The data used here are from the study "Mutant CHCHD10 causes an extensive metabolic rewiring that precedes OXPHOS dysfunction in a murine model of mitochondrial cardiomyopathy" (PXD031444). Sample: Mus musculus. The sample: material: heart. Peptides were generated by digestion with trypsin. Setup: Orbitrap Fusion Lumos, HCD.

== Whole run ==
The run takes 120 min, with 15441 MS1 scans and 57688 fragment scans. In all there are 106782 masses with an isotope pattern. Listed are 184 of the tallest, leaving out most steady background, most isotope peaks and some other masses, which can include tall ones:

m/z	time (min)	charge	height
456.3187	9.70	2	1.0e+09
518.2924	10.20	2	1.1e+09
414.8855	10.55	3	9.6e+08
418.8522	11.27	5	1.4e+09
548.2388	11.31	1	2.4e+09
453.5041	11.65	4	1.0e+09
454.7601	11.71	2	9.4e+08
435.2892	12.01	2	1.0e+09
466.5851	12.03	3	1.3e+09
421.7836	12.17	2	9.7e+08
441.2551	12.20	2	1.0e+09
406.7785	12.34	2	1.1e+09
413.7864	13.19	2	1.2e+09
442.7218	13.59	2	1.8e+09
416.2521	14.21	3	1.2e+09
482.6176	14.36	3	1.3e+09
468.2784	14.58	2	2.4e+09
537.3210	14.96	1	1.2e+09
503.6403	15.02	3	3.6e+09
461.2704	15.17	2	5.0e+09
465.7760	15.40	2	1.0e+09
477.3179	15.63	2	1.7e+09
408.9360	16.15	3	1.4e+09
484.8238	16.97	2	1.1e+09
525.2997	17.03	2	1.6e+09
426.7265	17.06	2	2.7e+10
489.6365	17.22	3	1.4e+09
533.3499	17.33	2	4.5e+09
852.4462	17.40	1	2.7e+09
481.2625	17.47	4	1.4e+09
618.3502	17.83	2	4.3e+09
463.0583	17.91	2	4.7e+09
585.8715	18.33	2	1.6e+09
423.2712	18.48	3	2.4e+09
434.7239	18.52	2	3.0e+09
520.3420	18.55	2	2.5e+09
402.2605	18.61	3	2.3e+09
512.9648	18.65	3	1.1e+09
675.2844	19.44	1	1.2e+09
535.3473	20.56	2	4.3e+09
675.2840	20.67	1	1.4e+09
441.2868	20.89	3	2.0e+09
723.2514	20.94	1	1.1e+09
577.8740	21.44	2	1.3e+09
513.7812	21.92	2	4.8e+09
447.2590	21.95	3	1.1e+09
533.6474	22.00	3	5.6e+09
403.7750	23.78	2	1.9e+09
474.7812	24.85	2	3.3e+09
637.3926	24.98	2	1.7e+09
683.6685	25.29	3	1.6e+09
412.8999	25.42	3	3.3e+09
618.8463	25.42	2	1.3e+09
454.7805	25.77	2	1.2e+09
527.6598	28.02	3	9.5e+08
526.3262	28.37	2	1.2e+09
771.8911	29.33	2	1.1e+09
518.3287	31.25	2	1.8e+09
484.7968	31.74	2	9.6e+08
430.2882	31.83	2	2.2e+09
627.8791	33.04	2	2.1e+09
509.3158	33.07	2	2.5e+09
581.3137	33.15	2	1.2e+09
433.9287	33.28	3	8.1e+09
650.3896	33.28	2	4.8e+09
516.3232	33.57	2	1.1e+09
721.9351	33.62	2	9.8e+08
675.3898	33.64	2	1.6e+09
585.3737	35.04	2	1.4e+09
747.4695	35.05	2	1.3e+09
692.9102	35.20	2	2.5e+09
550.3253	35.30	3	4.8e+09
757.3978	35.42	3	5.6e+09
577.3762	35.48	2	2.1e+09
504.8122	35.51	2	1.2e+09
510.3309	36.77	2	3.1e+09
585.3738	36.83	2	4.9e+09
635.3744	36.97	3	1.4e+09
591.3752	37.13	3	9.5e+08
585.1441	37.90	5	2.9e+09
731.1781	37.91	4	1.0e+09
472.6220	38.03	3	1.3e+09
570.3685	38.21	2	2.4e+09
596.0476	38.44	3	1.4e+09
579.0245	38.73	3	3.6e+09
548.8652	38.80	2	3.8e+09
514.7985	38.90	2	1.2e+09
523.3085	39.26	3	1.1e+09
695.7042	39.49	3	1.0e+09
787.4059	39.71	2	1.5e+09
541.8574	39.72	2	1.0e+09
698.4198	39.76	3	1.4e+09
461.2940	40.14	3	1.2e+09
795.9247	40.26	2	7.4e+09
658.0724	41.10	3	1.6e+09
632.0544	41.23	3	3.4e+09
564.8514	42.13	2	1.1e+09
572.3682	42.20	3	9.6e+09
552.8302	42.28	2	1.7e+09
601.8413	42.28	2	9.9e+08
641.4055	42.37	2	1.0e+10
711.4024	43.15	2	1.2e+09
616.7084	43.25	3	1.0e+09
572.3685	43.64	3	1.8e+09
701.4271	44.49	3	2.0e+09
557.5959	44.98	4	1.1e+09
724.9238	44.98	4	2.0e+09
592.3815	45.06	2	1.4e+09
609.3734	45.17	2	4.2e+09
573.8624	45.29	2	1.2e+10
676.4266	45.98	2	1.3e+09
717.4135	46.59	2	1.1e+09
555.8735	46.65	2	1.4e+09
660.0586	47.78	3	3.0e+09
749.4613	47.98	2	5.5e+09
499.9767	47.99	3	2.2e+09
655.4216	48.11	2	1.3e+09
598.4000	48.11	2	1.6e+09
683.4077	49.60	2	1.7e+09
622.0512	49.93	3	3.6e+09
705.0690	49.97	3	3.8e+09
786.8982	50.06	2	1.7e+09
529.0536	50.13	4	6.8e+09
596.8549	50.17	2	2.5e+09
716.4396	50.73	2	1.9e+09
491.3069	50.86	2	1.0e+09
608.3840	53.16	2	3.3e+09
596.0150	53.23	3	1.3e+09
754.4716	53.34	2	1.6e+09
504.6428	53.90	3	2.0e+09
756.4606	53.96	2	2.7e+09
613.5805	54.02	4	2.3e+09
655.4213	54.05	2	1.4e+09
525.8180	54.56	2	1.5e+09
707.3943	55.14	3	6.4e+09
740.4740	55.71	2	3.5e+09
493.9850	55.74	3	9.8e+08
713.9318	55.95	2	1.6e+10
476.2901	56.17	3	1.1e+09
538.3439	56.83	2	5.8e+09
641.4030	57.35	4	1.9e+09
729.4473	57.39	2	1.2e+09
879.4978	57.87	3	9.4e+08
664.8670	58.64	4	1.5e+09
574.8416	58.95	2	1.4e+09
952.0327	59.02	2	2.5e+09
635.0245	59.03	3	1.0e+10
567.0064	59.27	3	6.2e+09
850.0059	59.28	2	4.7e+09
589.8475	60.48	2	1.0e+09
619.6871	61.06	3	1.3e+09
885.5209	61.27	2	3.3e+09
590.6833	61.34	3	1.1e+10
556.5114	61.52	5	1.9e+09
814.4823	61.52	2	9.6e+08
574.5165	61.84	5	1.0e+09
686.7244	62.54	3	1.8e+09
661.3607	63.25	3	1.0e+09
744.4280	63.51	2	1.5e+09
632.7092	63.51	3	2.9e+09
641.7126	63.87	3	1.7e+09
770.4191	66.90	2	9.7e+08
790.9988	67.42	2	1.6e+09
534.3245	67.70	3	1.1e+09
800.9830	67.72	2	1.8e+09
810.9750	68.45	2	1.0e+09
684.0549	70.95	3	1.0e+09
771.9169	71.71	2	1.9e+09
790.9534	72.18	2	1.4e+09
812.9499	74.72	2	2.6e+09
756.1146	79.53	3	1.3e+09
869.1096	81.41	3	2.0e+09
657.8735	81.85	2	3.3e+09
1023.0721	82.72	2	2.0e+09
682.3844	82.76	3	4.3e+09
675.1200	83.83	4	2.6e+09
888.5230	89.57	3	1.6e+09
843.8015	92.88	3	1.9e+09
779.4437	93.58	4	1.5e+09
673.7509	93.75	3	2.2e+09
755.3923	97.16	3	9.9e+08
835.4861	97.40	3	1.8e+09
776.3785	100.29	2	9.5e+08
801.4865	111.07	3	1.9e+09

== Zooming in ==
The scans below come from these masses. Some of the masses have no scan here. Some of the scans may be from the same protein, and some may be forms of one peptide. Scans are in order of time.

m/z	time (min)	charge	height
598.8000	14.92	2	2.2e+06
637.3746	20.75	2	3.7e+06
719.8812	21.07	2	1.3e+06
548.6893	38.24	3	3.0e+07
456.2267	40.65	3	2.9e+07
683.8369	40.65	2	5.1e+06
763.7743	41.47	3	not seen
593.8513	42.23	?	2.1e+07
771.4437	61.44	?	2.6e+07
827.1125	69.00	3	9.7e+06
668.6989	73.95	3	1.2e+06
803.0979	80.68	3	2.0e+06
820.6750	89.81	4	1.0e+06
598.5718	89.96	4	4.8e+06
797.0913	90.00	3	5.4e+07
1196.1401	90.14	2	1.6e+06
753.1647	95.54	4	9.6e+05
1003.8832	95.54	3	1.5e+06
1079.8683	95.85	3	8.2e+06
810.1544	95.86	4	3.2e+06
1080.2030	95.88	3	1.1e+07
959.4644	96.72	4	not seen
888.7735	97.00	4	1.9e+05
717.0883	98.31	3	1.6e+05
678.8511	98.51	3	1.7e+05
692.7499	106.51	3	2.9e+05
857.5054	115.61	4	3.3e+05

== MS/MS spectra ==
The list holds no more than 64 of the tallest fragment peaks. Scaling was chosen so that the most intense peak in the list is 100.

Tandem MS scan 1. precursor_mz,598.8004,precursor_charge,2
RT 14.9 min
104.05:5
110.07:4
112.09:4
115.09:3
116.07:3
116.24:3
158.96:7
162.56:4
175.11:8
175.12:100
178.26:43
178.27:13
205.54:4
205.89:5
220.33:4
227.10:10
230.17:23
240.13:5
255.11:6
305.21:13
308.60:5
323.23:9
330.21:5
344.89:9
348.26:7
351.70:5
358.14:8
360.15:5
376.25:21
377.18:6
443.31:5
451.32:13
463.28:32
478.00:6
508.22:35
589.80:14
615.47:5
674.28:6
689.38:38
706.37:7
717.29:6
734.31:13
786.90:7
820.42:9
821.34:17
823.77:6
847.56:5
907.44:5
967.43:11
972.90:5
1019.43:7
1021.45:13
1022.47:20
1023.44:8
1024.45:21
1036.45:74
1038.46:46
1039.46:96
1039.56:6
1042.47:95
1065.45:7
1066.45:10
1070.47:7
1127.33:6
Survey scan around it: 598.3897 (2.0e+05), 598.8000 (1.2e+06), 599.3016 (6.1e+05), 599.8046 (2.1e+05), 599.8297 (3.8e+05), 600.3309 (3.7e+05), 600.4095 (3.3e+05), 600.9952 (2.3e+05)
Interpreted peaks: 104.05 (M immonium); 112.09 (R-17 immonium); 175.12 (y1); 305.21 (tag ion); 348.26 (a1); 358.14 (internal PEM); 360.15 (y3-17); 376.25 (b1); 377.18 (y3); 463.28 (b2); 508.22 (y4); 589.80 (precursor-18(2+)); 689.38 (b4); 717.29 (y6-17); 734.31 (y6); 820.42 (b5); 821.34 (y7); 1022.47 (b7)
Suggested sequence: (tmtpro)-ASPEMSDR [99%]

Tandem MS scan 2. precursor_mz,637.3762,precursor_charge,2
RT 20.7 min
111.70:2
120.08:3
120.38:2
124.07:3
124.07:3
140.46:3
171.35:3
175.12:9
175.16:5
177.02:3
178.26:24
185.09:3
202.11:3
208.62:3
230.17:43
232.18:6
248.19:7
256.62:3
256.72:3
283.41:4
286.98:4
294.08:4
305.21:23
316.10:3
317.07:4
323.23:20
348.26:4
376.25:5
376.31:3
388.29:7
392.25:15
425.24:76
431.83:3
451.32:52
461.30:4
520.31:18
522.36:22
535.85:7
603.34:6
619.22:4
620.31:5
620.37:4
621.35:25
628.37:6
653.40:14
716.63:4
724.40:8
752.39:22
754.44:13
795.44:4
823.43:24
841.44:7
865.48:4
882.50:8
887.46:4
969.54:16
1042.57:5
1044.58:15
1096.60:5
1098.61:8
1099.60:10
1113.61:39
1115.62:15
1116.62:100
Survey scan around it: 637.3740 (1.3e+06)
Interpreted peaks: none
Suggested sequence: unidentified

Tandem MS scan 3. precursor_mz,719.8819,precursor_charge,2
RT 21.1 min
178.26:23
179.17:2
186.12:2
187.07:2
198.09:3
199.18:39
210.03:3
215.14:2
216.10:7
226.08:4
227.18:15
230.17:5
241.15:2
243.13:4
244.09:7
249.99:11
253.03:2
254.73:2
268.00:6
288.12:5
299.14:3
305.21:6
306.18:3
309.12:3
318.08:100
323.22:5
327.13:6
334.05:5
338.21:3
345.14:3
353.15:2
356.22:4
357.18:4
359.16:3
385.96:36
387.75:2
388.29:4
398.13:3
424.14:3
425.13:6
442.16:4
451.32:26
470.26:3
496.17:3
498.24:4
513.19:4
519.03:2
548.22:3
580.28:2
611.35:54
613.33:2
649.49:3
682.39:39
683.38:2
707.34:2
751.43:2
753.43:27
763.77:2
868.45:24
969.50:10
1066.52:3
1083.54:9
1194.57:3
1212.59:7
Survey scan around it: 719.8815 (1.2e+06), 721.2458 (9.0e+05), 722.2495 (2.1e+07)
Interpreted peaks: 187.07 (internal DA); 198.09 (internal NT-18); 199.18 (a2); 215.14 (internal IE-28); 216.10 (internal NT); 226.08 (internal EN-18); 227.18 (b2); 243.13 (internal IE); 244.09 (internal EN); 288.12 (internal TDA); 305.21 (tag ion); 327.13 (internal ENT-18); 338.21 (b3-18); 345.14 (internal ENT); 356.22 (b3); 357.18 (internal IEN); 359.16 (internal TDAA); 451.32 (y1); 470.26 (b4); 611.35 (y2); 682.39 (y3); 753.43 (y4); 868.45 (y5); 969.50 (y6); 1066.52 (y7-17); 1083.54 (y7); 1194.57 (y8-18); 1212.59 (y8)
Suggested sequence: LIENTDAAC(cam)K(tmtpro) [99%]

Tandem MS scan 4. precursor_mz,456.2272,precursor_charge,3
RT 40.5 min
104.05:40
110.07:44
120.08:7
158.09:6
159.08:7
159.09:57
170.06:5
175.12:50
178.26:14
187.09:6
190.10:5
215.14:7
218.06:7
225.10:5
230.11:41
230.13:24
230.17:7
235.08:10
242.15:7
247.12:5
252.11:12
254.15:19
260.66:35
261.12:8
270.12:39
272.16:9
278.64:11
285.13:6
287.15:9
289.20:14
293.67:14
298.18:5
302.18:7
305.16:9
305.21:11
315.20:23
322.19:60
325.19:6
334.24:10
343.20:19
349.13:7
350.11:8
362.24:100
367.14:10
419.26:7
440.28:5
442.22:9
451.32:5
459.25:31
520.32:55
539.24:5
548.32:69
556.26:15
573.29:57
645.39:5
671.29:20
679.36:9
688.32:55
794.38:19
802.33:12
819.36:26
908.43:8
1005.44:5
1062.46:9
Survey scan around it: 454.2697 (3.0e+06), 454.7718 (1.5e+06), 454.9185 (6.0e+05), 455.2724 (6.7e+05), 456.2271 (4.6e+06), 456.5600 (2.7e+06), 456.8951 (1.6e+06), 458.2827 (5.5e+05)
Interpreted peaks: 104.05 (M immonium); 110.07 (H immonium); 120.08 (F immonium); 158.09 (y1-17); 159.09 (W immonium); 175.12 (y1); 230.13 (y3(2+)); 252.11 (internal NH); 278.64 (y4-17(2+)); 285.13 (internal HF); 287.15 (y4(2+)); 305.16 (y2-17); 305.21 (tag ion); 322.19 (y2); 334.24 (a1); 362.24 (b1); 367.14 (internal DNH); 442.22 (y3-17); 459.25 (y3); 520.32 (a2); 548.32 (b2); 556.26 (y4-17); 573.29 (y4); 671.29 (y5-17); 679.36 (b3); 688.32 (y5); 794.38 (b4); 802.33 (y6-17); 819.36 (y6); 908.43 (b5); 1005.44 (y7)
Suggested sequence: (tmtpro)-GWMDNHFR [99%]

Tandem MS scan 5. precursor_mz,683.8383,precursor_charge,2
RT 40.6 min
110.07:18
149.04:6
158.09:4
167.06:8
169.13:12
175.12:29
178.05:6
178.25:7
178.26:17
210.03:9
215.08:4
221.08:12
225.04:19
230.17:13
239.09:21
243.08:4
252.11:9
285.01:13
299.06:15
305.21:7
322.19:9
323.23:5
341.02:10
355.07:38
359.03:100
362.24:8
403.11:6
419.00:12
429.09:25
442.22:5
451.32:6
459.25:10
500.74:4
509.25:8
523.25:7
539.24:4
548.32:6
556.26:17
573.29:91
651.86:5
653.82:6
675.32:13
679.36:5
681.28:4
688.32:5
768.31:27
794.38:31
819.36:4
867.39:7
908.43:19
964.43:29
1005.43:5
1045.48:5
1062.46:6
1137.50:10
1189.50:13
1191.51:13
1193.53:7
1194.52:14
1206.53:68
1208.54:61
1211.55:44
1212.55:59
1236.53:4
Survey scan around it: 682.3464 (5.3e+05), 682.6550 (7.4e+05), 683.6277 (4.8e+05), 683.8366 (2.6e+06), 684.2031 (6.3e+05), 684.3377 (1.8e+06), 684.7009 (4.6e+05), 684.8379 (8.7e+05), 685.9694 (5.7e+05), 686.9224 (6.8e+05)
Same neutral mass as scan 4, at another charge and at about the same time. Shared peaks include that scan's b5, y1, y2, y3, y4, y5, y6 and y7.
Interpreted peaks: 110.07 (H immonium); 158.09 (y1-17); 175.12 (y1); 305.21 (tag ion); 322.19 (y2); 362.24 (b1); 442.22 (y3-17); 459.25 (y3); 523.25 (b6(2+)); 548.32 (b2); 556.26 (y4-17); 573.29 (y4); 675.32 (precursor-17(2+)); 679.36 (b3); 688.32 (y5); 794.38 (b4); 819.36 (y6); 908.43 (b5); 1005.43 (y7); 1045.48 (b6)
Suggested sequence: (tmtpro)-GWMDNHFR [99%]

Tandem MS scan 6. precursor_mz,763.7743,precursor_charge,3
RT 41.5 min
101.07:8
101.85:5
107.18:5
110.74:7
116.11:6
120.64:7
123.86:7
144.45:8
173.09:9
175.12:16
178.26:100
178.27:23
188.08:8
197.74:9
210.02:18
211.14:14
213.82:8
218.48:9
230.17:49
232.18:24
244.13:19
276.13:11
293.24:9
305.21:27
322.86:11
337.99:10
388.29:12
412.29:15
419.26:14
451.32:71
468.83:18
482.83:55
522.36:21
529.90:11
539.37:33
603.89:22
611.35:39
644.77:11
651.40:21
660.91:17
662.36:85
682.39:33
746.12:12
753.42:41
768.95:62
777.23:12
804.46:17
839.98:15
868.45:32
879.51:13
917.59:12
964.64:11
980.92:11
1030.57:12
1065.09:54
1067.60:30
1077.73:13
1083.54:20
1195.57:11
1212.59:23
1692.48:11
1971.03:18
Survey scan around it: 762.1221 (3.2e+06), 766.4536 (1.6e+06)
Against scan 3, the neutral mass is about 850.55 Da heavier. Shared peaks include that scan's y1, y2, y3, y4, y5, y7 and y8. Shifted by that mass: that scan's b2 to 1077.73 (b4 here).
Interpreted peaks: 305.21 (tag ion); 419.26 (b1); 451.32 (y1); 482.83 (b3(2+)); 539.37 (b4(2+)); 603.89 (b5(2+)); 611.35 (y2); 660.91 (b6(2+)); 682.39 (y3); 753.42 (y4); 768.95 (b8(2+)); 804.46 (b9(2+)); 839.98 (b10(2+)); 868.45 (y5); 964.64 (b3); 1077.73 (b4); 1083.54 (y7); 1195.57 (y8-17); 1212.59 (y8)
Suggested sequence: (tmtpro)-NK(tmtpro)LIENTDAAC(cam)K(tmtpro) [99%]

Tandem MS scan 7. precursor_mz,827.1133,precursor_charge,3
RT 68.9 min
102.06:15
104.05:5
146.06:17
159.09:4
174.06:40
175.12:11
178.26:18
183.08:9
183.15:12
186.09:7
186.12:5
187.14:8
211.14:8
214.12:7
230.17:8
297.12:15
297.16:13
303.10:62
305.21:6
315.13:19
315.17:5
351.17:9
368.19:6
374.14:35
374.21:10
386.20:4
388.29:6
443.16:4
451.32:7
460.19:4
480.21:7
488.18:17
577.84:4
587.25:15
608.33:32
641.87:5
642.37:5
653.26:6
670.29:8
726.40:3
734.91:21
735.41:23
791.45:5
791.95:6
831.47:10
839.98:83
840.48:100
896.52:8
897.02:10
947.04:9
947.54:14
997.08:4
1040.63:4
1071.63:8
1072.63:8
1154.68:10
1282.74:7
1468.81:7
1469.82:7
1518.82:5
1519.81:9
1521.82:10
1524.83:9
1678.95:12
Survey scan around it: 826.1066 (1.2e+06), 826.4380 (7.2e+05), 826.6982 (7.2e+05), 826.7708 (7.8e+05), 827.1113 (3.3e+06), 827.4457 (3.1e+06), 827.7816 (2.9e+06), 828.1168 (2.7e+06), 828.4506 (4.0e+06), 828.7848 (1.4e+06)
Interpreted peaks: 102.06 (E immonium); 104.05 (M immonium); 146.06 (a1); 159.09 (W immonium); 174.06 (b1); 175.12 (y1); 183.15 (internal IP-28); 186.09 (internal AN); 186.12 (internal NV-28); 211.14 (internal IP); 214.12 (internal NV); 297.12 (internal EAN-18); 297.16 (internal NVT-18); 303.10 (b2); 305.21 (tag ion); 315.13 (internal EAN); 315.17 (internal NVT); 374.14 (b3); 374.21 (y4); 386.20 (internal ANVT); 460.19 (a4); 488.18 (b4); 577.84 (y8(2+)); 587.25 (b5); 608.33 (y6); 641.87 (y9(2+)); 642.37 (y9(2+) isotope); 670.29 (b6-18); 726.40 (y10-17(2+)); 734.91 (y10(2+)); 735.41 (y10(2+) isotope); 791.45 (y11(2+)); 791.95 (y11(2+) isotope); 831.47 (y12-17(2+)); 839.98 (y12(2+)); 840.48 (y12(2+) isotope); 896.52 (y13(2+)); 897.02 (y13(2+) isotope); 947.04 (y14(2+)); 947.54 (y14(2+) isotope); 1040.63 (y7); 1071.63 (internal PIWQNK(tmtpro)); 1072.63 (internal PIWQNK(tmtpro) isotope); 1154.68 (y8); 1282.74 (y9); 1468.81 (y10); 1469.82 (y10 isotope); 1678.95 (y12)
Suggested sequence: (ac)-MEANVTIPIWQNK(tmtpro)PHGAAR [99%]

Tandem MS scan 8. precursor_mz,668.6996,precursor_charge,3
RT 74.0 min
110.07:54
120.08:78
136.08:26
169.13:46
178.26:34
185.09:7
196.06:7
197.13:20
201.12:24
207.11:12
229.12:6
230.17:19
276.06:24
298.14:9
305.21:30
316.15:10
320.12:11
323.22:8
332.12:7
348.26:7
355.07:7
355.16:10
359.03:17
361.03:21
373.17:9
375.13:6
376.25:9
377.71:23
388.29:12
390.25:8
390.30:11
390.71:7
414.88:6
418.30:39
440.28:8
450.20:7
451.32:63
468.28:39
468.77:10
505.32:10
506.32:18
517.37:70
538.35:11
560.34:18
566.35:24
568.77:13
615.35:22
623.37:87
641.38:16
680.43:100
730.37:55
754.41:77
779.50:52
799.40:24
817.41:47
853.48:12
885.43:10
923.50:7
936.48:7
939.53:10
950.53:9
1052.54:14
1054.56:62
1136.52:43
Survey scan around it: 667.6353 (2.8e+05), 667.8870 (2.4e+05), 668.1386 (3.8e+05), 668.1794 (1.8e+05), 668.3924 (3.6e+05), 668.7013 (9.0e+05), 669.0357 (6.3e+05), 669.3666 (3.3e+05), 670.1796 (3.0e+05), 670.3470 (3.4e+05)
Interpreted peaks: 136.08 (Y immonium); 169.13 (internal PV-28); 197.13 (internal PV); 276.06 (internal C(cam)D); 305.21 (tag ion); 375.13 (internal VC(cam)D); 377.71 (y4(2+)); 390.30 (a1); 418.30 (b1); 451.32 (y1); 517.37 (b2); 566.35 (y2); 623.37 (y3); 680.43 (b3); 754.41 (y4); 779.50 (b4); 853.48 (y5); 939.53 (b5); 950.53 (y6); 1054.56 (b6)
Suggested sequence: (tmtpro)-LVYVC(cam)DPVMGDK(tmtpro) [99%]

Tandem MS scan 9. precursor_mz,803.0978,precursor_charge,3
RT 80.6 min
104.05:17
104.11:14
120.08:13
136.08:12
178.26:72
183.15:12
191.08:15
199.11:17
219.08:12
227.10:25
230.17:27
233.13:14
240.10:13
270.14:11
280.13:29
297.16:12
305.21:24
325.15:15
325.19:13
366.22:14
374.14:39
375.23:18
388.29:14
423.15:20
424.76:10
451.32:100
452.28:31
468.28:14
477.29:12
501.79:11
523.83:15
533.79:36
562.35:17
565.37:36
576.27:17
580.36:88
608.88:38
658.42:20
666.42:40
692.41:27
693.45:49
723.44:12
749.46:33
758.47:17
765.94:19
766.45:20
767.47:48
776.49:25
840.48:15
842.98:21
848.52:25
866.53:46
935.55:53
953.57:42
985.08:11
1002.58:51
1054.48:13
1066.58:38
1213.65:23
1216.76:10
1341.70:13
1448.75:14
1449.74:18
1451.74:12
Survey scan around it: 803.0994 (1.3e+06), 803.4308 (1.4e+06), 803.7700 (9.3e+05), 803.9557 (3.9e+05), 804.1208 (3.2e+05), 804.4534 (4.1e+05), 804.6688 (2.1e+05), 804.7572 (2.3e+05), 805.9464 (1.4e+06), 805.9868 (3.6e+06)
Interpreted peaks: 104.05 (M immonium); 120.08 (F immonium); 191.08 (internal SM-28); 199.11 (internal PE-28); 219.08 (internal SM); 227.10 (internal PE); 305.21 (tag ion); 374.14 (internal PEM(ox)); 451.32 (y1); 452.28 (b1); 501.79 (y6-64(2+)); 533.79 (y6(2+)); 562.35 (y2-18); 565.37 (b2); 580.36 (y2); 666.42 (b3); 693.45 (y3); 749.46 (b4-18); 767.47 (b4); 776.49 (y4-64); 840.48 (y4); 848.52 (b5-18); 866.53 (b5); 935.55 (b6-18); 953.57 (b6); 1002.58 (y6-64); 1066.58 (y6); 1213.65 (b8); 1341.70 (b9)
Suggested sequence: (tmtpro)-FLTTVSMEQPEM(ox)LEK(tmtpro) [99%]

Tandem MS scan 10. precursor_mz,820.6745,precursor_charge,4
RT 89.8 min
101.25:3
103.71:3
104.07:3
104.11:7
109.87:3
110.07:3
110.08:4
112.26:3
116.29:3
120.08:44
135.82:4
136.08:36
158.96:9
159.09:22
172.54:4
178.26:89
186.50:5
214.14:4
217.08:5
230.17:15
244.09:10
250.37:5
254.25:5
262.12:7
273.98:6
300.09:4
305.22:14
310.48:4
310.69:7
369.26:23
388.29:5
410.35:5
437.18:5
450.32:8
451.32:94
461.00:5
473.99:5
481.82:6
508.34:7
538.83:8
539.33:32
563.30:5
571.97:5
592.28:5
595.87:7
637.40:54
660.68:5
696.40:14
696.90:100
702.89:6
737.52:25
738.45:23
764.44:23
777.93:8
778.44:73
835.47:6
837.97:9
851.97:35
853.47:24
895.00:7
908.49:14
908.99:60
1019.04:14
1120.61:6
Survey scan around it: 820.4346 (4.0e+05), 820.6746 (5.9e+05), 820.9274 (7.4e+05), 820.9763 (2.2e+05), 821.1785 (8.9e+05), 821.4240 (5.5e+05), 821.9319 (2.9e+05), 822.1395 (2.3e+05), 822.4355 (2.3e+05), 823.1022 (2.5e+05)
Interpreted peaks: 120.08 (F immonium); 136.08 (Y immonium); 159.09 (W immonium); 217.08 (internal DT); 244.09 (internal NE); 262.12 (internal FN); 305.22 (tag ion); 310.69 (y2-17(2+)); 369.26 (b1(2+)); 451.32 (y1); 481.82 (b4(2+)); 539.33 (b5(2+)); 595.87 (b6(2+)); 637.40 (y2); 696.90 (b8(2+)); 737.52 (b1); 738.45 (y3); 778.44 (b9(2+)); 835.47 (y4-18); 851.97 (b10(2+)); 853.47 (y4); 908.99 (b11(2+)); 1019.04 (b13(2+))
Suggested sequence: (tmtpro)-K(tmtpro)PGADLSDYFNYGFNEDTWK(tmtpro) [99%]

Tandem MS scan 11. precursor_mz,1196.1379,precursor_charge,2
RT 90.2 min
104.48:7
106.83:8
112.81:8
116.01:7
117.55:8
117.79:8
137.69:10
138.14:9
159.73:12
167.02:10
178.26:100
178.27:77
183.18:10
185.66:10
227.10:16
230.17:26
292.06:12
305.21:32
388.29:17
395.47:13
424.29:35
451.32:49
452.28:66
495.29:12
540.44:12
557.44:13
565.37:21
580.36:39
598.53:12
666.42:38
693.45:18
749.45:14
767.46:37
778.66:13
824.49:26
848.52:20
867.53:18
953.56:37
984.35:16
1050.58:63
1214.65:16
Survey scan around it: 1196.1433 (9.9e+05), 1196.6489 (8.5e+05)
Compared with scan 9, this peptide measures about 16.01 Da lighter. Recurring here: scan 9's b1, b2, b3, b4, b6, y1, y2 and y3. Moved by the same mass: that scan's y4 to 824.49, y6 to 1050.58.
Interpreted peaks: 227.10 (internal PE); 305.21 (tag ion); 424.29 (a1); 451.32 (y1); 452.28 (b1); 565.37 (b2); 580.36 (y2); 666.42 (b3); 693.45 (y3); 749.45 (b4-18); 767.46 (b4); 824.49 (y4); 848.52 (b5-18); 953.56 (b6); 1050.58 (y6)
Suggested sequence: (tmtpro)-FLTTVSMEQPEMLEK(tmtpro) [90%]

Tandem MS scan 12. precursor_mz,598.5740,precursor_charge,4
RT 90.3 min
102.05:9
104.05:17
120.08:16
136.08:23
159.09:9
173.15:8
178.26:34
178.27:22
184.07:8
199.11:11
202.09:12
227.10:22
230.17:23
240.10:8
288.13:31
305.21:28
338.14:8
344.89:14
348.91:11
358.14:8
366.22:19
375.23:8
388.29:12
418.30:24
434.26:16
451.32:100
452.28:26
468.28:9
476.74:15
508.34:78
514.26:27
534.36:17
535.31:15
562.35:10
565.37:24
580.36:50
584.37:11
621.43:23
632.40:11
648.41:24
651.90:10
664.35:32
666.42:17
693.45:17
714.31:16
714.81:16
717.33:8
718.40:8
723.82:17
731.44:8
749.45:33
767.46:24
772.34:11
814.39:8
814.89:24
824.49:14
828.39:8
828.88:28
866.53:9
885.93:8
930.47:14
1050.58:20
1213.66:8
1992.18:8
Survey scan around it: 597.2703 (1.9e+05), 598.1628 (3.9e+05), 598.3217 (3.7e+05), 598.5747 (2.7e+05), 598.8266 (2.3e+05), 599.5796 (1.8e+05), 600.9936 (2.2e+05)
The same neutral mass as scan 11, at another charge and at about the same time. Recurring here: that scan's b2, b3, b4, y1, y2, y3, y4 and y6.
Interpreted peaks: 102.05 (E immonium); 104.05 (M immonium); 120.08 (F immonium); 305.21 (tag ion); 358.14 (internal PEM); 451.32 (y1); 452.28 (b1); 562.35 (y2-18); 565.37 (b2); 580.36 (y2); 648.41 (b3-18); 666.42 (b3); 693.45 (y3); 749.45 (b4-18); 767.46 (b4); 824.49 (y4); 866.53 (b5); 1050.58 (y6); 1213.66 (b8)
Suggested sequence: (tmtpro)-FLTTVSMEQPEMLEK(tmtpro) [99%]

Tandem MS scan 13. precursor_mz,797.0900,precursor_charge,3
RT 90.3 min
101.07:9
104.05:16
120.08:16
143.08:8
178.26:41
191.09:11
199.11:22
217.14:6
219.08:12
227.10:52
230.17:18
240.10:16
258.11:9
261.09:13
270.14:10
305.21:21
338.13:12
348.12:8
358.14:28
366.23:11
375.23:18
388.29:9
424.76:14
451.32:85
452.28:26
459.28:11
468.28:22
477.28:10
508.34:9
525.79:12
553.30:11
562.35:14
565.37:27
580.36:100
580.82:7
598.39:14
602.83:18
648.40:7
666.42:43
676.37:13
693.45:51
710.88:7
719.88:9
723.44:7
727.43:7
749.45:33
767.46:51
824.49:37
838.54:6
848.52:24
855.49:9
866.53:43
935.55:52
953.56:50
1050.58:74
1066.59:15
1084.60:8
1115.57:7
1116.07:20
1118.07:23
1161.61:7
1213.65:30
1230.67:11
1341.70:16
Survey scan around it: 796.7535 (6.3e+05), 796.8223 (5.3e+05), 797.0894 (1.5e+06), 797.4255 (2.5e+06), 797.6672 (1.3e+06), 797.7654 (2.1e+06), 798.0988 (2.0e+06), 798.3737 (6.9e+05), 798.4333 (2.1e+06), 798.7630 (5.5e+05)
Interpreted peaks: none
Suggested sequence: not identified

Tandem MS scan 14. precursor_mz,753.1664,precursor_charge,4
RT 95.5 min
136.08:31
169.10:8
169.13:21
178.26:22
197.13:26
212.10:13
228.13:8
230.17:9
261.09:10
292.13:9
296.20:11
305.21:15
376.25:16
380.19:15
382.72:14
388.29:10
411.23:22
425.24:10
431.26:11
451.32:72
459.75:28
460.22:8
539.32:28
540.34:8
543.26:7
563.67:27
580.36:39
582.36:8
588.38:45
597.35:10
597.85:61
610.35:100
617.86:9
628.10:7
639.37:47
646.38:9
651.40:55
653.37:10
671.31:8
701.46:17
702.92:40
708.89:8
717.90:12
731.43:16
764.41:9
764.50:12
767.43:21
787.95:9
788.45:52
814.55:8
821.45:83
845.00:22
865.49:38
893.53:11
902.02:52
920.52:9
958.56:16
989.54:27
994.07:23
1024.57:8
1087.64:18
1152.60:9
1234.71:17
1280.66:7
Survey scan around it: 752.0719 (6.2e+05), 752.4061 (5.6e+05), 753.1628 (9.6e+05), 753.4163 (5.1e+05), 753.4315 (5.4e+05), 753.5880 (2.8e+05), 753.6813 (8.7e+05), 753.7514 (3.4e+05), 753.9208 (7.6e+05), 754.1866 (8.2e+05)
Interpreted peaks: 136.08 (Y immonium); 169.10 (internal AP); 169.13 (internal PV-28); 197.13 (internal PV); 212.10 (internal PGG); 292.13 (internal YQ); 296.20 (internal PVV); 305.21 (tag ion); 376.25 (b1); 380.19 (internal PGGPA); 425.24 (internal PVVE); 451.32 (y1); 460.22 (internal PAYQ); 539.32 (b2); 543.26 (internal PGGPAY); 582.36 (a3); 588.38 (y2); 610.35 (b3); 617.86 (y8(2+)); 653.37 (y9(2+)); 701.46 (y3); 708.89 (y10-18(2+)); 717.90 (y10(2+)); 767.43 (y11(2+)); 814.55 (y4); 821.45 (b6); 865.49 (y13(2+)); 920.52 (y14-18(2+)); 989.54 (b8); 1087.64 (y7); 1152.60 (b9); 1234.71 (y8); 1280.66 (b10)
Suggested sequence: (tmtpro)-AYAPGGPAYQPVVEAFGTDILHK(tmtpro) [99%]

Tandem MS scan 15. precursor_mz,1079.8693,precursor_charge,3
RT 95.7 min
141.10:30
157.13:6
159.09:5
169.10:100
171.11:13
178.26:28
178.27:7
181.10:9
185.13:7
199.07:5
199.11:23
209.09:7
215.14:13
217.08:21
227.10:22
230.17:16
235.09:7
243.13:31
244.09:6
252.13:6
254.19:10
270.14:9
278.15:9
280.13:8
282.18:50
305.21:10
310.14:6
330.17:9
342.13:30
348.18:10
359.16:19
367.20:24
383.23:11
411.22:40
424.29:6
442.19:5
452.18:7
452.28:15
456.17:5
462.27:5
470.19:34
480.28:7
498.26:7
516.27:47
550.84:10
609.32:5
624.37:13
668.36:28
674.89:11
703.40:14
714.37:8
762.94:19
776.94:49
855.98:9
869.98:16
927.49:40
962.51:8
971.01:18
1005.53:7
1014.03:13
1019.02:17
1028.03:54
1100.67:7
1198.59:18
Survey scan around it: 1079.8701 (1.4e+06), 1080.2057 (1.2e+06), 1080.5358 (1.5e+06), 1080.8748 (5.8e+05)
Interpreted peaks: 159.09 (W immonium); 217.08 (y2-18); 235.09 (y2); 252.13 (internal TPA-18); 270.14 (internal TPA); 282.18 (internal PAI); 305.21 (tag ion); 330.17 (y3-18); 342.13 (internal PED); 348.18 (y3); 367.20 (internal PTPA); 383.23 (internal TPAI); 411.22 (internal PAIE); 424.29 (a1); 442.19 (internal DQPT); 452.28 (b1); 456.17 (internal NPED); 470.19 (internal PEDQ); 480.28 (internal PTPAI); 498.26 (y5-18); 516.27 (y5); 550.84 (b4(2+)); 609.32 (internal PTPAIE); 624.37 (b5(2+)); 668.36 (b3); 674.89 (b6(2+)); 703.40 (b7(2+)); 714.37 (y7); 776.94 (b8(2+)); 869.98 (b9(2+)); 927.49 (b10(2+)); 971.01 (b11(2+)); 1019.02 (b12-18(2+)); 1028.03 (b12(2+)); 1100.67 (b4); 1198.59 (b15(2+))
Suggested sequence: (tmtpro)-FTDK(tmtpro)FTGFWDSNPEDQPTPAIES [99%]

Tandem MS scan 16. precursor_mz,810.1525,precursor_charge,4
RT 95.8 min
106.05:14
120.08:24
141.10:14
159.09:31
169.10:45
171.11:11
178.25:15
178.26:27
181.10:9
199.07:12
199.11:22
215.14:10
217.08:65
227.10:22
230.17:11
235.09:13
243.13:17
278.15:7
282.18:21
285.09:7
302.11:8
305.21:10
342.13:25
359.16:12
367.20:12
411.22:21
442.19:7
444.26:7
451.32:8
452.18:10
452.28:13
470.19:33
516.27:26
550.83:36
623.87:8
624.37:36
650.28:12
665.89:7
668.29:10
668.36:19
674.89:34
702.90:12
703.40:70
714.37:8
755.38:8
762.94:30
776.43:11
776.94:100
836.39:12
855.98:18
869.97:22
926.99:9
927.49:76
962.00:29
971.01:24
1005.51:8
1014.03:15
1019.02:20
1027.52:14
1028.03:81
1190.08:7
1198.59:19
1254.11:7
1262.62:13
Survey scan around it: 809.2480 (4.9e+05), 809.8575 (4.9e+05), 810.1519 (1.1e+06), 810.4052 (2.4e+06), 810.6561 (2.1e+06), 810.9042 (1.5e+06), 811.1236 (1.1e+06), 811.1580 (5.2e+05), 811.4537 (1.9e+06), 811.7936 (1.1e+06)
Same neutral mass as scan 15, in a different charge state and at about the same time. Recurring here: that scan's b9(2+), b10(2+), b11(2+), b12(2+), b15(2+), y2, y5 and y7.
Interpreted peaks: 106.05 (y1); 120.08 (F immonium); 141.10 (internal PA-28); 159.09 (W immonium); 169.10 (internal PA); 171.11 (internal PT-28); 181.10 (internal PT-18); 199.11 (internal PT); 215.14 (internal IE-28); 217.08 (y2-18); 227.10 (internal PE); 235.09 (y2); 243.13 (internal IE); 282.18 (internal PAI); 302.11 (internal WD); 305.21 (tag ion); 342.13 (internal PED); 367.20 (internal PTPA); 411.22 (internal PAIE); 442.19 (internal DQPT); 452.28 (b1); 470.19 (internal PEDQ); 516.27 (y5); 550.83 (b4(2+)); 624.37 (b5(2+)); 665.89 (b6-18(2+)); 668.29 (internal PEDQPT); 668.36 (b3); 674.89 (b6(2+)); 703.40 (b7(2+)); 714.37 (y7); 776.94 (b8(2+)); 869.97 (b9(2+)); 927.49 (b10(2+)); 962.00 (b11-18(2+)); 971.01 (b11(2+)); 1019.02 (b12-18(2+)); 1028.03 (b12(2+)); 1190.08 (b15-17(2+)); 1198.59 (b15(2+)); 1254.11 (b16-17(2+)); 1262.62 (b16(2+))
Suggested sequence: (tmtpro)-FTDK(tmtpro)FTGFWDSNPEDQPTPAIES [99%]

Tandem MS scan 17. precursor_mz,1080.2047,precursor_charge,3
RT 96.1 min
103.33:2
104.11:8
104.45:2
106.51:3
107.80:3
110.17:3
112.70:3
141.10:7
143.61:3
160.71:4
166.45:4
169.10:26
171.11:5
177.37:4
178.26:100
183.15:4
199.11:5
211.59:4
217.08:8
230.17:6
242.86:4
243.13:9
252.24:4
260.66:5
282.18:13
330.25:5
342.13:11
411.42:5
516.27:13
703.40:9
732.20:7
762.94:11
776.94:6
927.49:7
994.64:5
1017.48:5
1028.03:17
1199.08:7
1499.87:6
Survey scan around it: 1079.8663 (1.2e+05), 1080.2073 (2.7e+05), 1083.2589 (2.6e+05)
Interpreted peaks: 217.08 (y2-18); 516.27 (y5); 703.40 (b7(2+)); 776.94 (b8(2+)); 927.49 (b10(2+)); 1028.03 (b12(2+))
Suggested sequence: (tmtpro)-FTDK(tmtpro)FTGFWDSNPEDQPTPAIES selected as M+1 [60%]

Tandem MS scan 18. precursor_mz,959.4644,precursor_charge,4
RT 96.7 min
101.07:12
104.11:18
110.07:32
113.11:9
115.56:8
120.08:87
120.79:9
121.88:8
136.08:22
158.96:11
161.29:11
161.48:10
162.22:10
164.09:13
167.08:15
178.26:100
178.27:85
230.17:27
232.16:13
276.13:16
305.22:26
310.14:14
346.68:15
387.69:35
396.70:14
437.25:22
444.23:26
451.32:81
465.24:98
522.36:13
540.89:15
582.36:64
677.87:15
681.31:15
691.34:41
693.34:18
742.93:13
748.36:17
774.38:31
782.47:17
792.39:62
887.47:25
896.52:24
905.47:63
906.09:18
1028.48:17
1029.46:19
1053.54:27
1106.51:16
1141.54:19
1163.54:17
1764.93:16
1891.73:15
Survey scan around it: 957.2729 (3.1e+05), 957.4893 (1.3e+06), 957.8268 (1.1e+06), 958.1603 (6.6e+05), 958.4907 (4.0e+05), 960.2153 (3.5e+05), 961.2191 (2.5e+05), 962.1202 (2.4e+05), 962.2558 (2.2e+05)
Interpreted peaks: none
Suggested sequence: unassigned

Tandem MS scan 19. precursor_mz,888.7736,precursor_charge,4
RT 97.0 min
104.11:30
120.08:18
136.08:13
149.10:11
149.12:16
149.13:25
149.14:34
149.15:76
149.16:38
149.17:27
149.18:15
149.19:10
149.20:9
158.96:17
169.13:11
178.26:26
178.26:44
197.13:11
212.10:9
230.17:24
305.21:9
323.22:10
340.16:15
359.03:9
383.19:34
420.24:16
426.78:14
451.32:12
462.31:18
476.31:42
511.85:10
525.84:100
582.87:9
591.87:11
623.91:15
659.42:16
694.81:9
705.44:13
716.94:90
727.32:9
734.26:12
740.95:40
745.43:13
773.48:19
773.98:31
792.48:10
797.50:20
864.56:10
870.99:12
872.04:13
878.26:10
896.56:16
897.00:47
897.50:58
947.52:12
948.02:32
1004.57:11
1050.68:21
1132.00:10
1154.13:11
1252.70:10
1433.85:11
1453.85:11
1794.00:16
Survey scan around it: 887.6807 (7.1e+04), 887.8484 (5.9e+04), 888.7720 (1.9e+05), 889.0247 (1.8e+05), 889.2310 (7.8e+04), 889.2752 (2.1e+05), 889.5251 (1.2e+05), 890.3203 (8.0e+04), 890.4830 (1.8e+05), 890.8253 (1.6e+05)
Interpreted peaks: 120.08 (F immonium); 305.21 (tag ion); 340.16 (internal PNQ); 383.19 (internal PVAD); 420.24 (b1); 426.78 (b2(2+)); 451.32 (y1); 476.31 (b3(2+)); 525.84 (b4(2+)); 623.91 (b6(2+)); 659.42 (b7(2+)); 716.94 (b8(2+)); 773.48 (b9(2+)); 773.98 (b9(2+) isotope); 864.56 (y5); 872.04 (b11-17(2+)); 897.00 (y13(2+)); 897.50 (y13(2+) isotope); 947.52 (y14(2+)); 1050.68 (b4)
Suggested sequence: (tmtpro)-DK(tmtpro)VVPVADIITPNQFEAELLSGRK(tmtpro) [99%]

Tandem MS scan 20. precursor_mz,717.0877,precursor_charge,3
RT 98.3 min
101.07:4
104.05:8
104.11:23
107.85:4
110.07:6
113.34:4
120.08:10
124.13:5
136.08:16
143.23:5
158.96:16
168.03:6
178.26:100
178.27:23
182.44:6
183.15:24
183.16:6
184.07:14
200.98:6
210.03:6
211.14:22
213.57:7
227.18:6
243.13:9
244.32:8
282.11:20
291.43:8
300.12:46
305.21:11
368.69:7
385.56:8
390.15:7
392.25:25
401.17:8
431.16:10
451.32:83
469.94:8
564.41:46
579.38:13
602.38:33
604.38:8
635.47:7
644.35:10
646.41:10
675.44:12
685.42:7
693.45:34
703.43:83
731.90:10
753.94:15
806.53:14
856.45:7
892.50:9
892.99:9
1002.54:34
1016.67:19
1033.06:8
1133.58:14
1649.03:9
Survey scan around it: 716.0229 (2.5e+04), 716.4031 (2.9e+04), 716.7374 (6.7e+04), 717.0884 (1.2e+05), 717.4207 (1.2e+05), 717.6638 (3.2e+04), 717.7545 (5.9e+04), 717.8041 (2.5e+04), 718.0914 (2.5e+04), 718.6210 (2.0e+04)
Interpreted peaks: 104.05 (M immonium); 183.15 (internal PL-28); 211.14 (internal PL); 227.18 (internal LL); 243.13 (internal LE); 282.11 (internal PSD-18); 300.12 (internal PSD); 305.21 (tag ion); 392.25 (b1); 401.17 (internal TPSD); 431.16 (internal PSDM); 451.32 (y1); 564.41 (y2); 602.38 (b3); 675.44 (y3-18); 685.42 (b4-18); 693.45 (y3); 703.43 (b4); 806.53 (y4); 1002.54 (b7); 1016.67 (y6); 1133.58 (b8)
Suggested sequence: (tmtpro)-SPLTPSDMPLLELK(tmtpro) [99%]

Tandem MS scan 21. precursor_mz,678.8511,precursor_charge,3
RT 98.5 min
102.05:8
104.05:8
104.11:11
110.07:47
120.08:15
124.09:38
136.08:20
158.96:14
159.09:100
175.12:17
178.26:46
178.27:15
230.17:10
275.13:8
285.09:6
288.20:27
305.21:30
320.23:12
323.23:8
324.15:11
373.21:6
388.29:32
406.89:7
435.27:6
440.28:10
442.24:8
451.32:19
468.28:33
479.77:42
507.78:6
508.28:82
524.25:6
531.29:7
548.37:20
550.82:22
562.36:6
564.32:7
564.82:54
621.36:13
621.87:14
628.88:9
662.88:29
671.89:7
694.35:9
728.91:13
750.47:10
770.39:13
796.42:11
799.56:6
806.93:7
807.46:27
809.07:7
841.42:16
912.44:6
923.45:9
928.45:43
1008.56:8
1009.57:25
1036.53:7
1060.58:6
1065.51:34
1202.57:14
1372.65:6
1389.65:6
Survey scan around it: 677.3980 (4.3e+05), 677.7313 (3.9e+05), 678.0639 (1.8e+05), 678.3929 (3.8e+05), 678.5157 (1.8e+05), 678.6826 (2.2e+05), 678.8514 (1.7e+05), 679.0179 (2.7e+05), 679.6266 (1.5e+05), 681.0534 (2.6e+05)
Interpreted peaks: none
Suggested sequence: not identified

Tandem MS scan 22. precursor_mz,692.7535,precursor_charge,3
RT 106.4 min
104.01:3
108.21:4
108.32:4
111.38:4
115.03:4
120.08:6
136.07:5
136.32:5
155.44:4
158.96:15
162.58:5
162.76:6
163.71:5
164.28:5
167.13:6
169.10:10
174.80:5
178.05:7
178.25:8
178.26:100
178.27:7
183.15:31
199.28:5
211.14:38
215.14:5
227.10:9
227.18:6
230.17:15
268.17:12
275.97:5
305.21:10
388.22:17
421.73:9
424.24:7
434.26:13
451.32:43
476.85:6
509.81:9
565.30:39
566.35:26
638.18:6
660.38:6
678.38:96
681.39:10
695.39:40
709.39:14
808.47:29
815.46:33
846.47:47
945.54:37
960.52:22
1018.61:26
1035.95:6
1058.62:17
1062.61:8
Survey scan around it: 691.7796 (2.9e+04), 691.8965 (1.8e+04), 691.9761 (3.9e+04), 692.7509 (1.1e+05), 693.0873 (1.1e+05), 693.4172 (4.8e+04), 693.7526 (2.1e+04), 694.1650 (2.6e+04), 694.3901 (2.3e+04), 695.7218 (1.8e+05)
Interpreted peaks: 169.10 (internal PA); 183.15 (internal IP-28); 211.14 (internal IP); 227.18 (internal LI); 268.17 (internal PAV); 305.21 (tag ion); 434.26 (b1); 451.32 (y1); 509.81 (y6(2+)); 565.30 (b2); 566.35 (y2); 660.38 (b3-18); 678.38 (b3); 695.39 (y3); 808.47 (y4); 846.47 (b5); 945.54 (b6); 1018.61 (y6); 1058.62 (b7)
Suggested sequence: (tmtpro)-EMIPAVLPLIEDK(tmtpro) [90%]

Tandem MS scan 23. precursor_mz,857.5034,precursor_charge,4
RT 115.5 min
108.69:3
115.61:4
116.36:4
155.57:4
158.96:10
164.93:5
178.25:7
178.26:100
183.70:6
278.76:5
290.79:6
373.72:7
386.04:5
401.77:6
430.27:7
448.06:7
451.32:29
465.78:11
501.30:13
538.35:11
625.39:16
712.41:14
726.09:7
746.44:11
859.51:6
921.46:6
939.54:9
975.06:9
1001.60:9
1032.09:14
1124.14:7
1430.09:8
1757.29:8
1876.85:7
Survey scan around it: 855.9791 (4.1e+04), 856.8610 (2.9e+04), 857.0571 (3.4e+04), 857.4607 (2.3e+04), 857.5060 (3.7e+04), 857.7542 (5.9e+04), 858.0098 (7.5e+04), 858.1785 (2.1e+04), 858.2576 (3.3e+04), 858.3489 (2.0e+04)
Interpreted peaks: 451.32 (y1); 538.35 (y2); 625.39 (y3); 712.41 (y4); 746.44 (b4); 859.51 (b5); 939.54 (b12(2+)); 975.06 (b13(2+)); 1001.60 (b7); 1032.09 (b14(2+)); 1124.14 (b16(2+))
Suggested sequence: (tmtpro)-QEALLAAISEK(tmtpro)DANIALLELSSSK(tmtpro) [90%]

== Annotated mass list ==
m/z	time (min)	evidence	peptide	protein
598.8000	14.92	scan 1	(tmtpro)-ASPEMSDR	Erc1
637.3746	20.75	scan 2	unassigned	-
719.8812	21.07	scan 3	LIENTDAAC(cam)K(tmtpro)	Gstk1
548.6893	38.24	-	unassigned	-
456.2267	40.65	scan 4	(tmtpro)-GWMDNHFR	Apoc3
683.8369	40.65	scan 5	(tmtpro)-GWMDNHFR	Apoc3
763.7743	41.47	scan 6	(tmtpro)-NK(tmtpro)LIENTDAAC(cam)K(tmtpro)	Gstk1
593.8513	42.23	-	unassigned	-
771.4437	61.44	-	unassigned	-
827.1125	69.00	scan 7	(ac)-MEANVTIPIWQNK(tmtpro)PHGAAR	Mtfr1l
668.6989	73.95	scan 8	(tmtpro)-LVYVC(cam)DPVMGDK(tmtpro)	Pdxk
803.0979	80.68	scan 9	(tmtpro)-FLTTVSMEQPEM(ox)LEK(tmtpro)	Gstk1
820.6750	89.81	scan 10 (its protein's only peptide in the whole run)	(tmtpro)-K(tmtpro)PGADLSDYFNYGFNEDTWK(tmtpro)	Fip1l1 (rests on one peptide)
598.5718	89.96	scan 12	(tmtpro)-FLTTVSMEQPEMLEK(tmtpro)	Gstk1
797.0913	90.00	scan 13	unassigned	-
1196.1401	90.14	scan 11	(tmtpro)-FLTTVSMEQPEMLEK(tmtpro)	Gstk1
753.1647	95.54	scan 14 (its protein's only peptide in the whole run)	(tmtpro)-AYAPGGPAYQPVVEAFGTDILHK(tmtpro)	Coasy (rests on one peptide)
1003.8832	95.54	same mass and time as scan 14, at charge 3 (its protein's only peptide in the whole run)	(tmtpro)-AYAPGGPAYQPVVEAFGTDILHK(tmtpro)	Coasy (rests on one peptide)
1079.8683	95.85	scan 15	(tmtpro)-FTDK(tmtpro)FTGFWDSNPEDQPTPAIES	Apoc3
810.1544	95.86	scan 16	(tmtpro)-FTDK(tmtpro)FTGFWDSNPEDQPTPAIES	Apoc3
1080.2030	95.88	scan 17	(tmtpro)-FTDK(tmtpro)FTGFWDSNPEDQPTPAIES selected as M+1 (uncertain)	Apoc3, if the peptide is right
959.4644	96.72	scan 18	unassigned	-
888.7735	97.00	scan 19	(tmtpro)-DK(tmtpro)VVPVADIITPNQFEAELLSGRK(tmtpro)	Pdxk
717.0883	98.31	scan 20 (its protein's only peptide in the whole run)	(tmtpro)-SPLTPSDMPLLELK(tmtpro)	Ascc2 (rests on one peptide)
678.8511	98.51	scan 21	unassigned	-
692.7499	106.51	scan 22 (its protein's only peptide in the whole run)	(tmtpro)-EMIPAVLPLIEDK(tmtpro)	Ap4e1 (rests on one peptide)
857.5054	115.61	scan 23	(tmtpro)-QEALLAAISEK(tmtpro)DANIALLELSSSK(tmtpro)	Erc1

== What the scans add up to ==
- Scans 1 and 23: 2 peptides of ELKS/Rab6-interacting/CAST family member 1 (Erc1, Q99MI1). These scans cover residues 729-736 and 932-955 of its 1120 residues.
- Scans 3, 6, 9, 11 and 12: 3 peptides of Glutathione S-transferase kappa 1 (Gstk1, Q9DCM2). These scans cover residues 102-116 and 166-177 of its 226 residues.
- Scans 4, 5, 15 and 16: 2 peptides of Apolipoprotein C-III (Apoc3, P33622). These scans cover residues 61-68 and 77-99 of its 99 residues. Scan 17 may belong here too.
- Scans 8 and 19: 2 peptides of Pyridoxal kinase (Pdxk, Q8K183). These scans cover residues 108-119 and 138-161 of its 312 residues.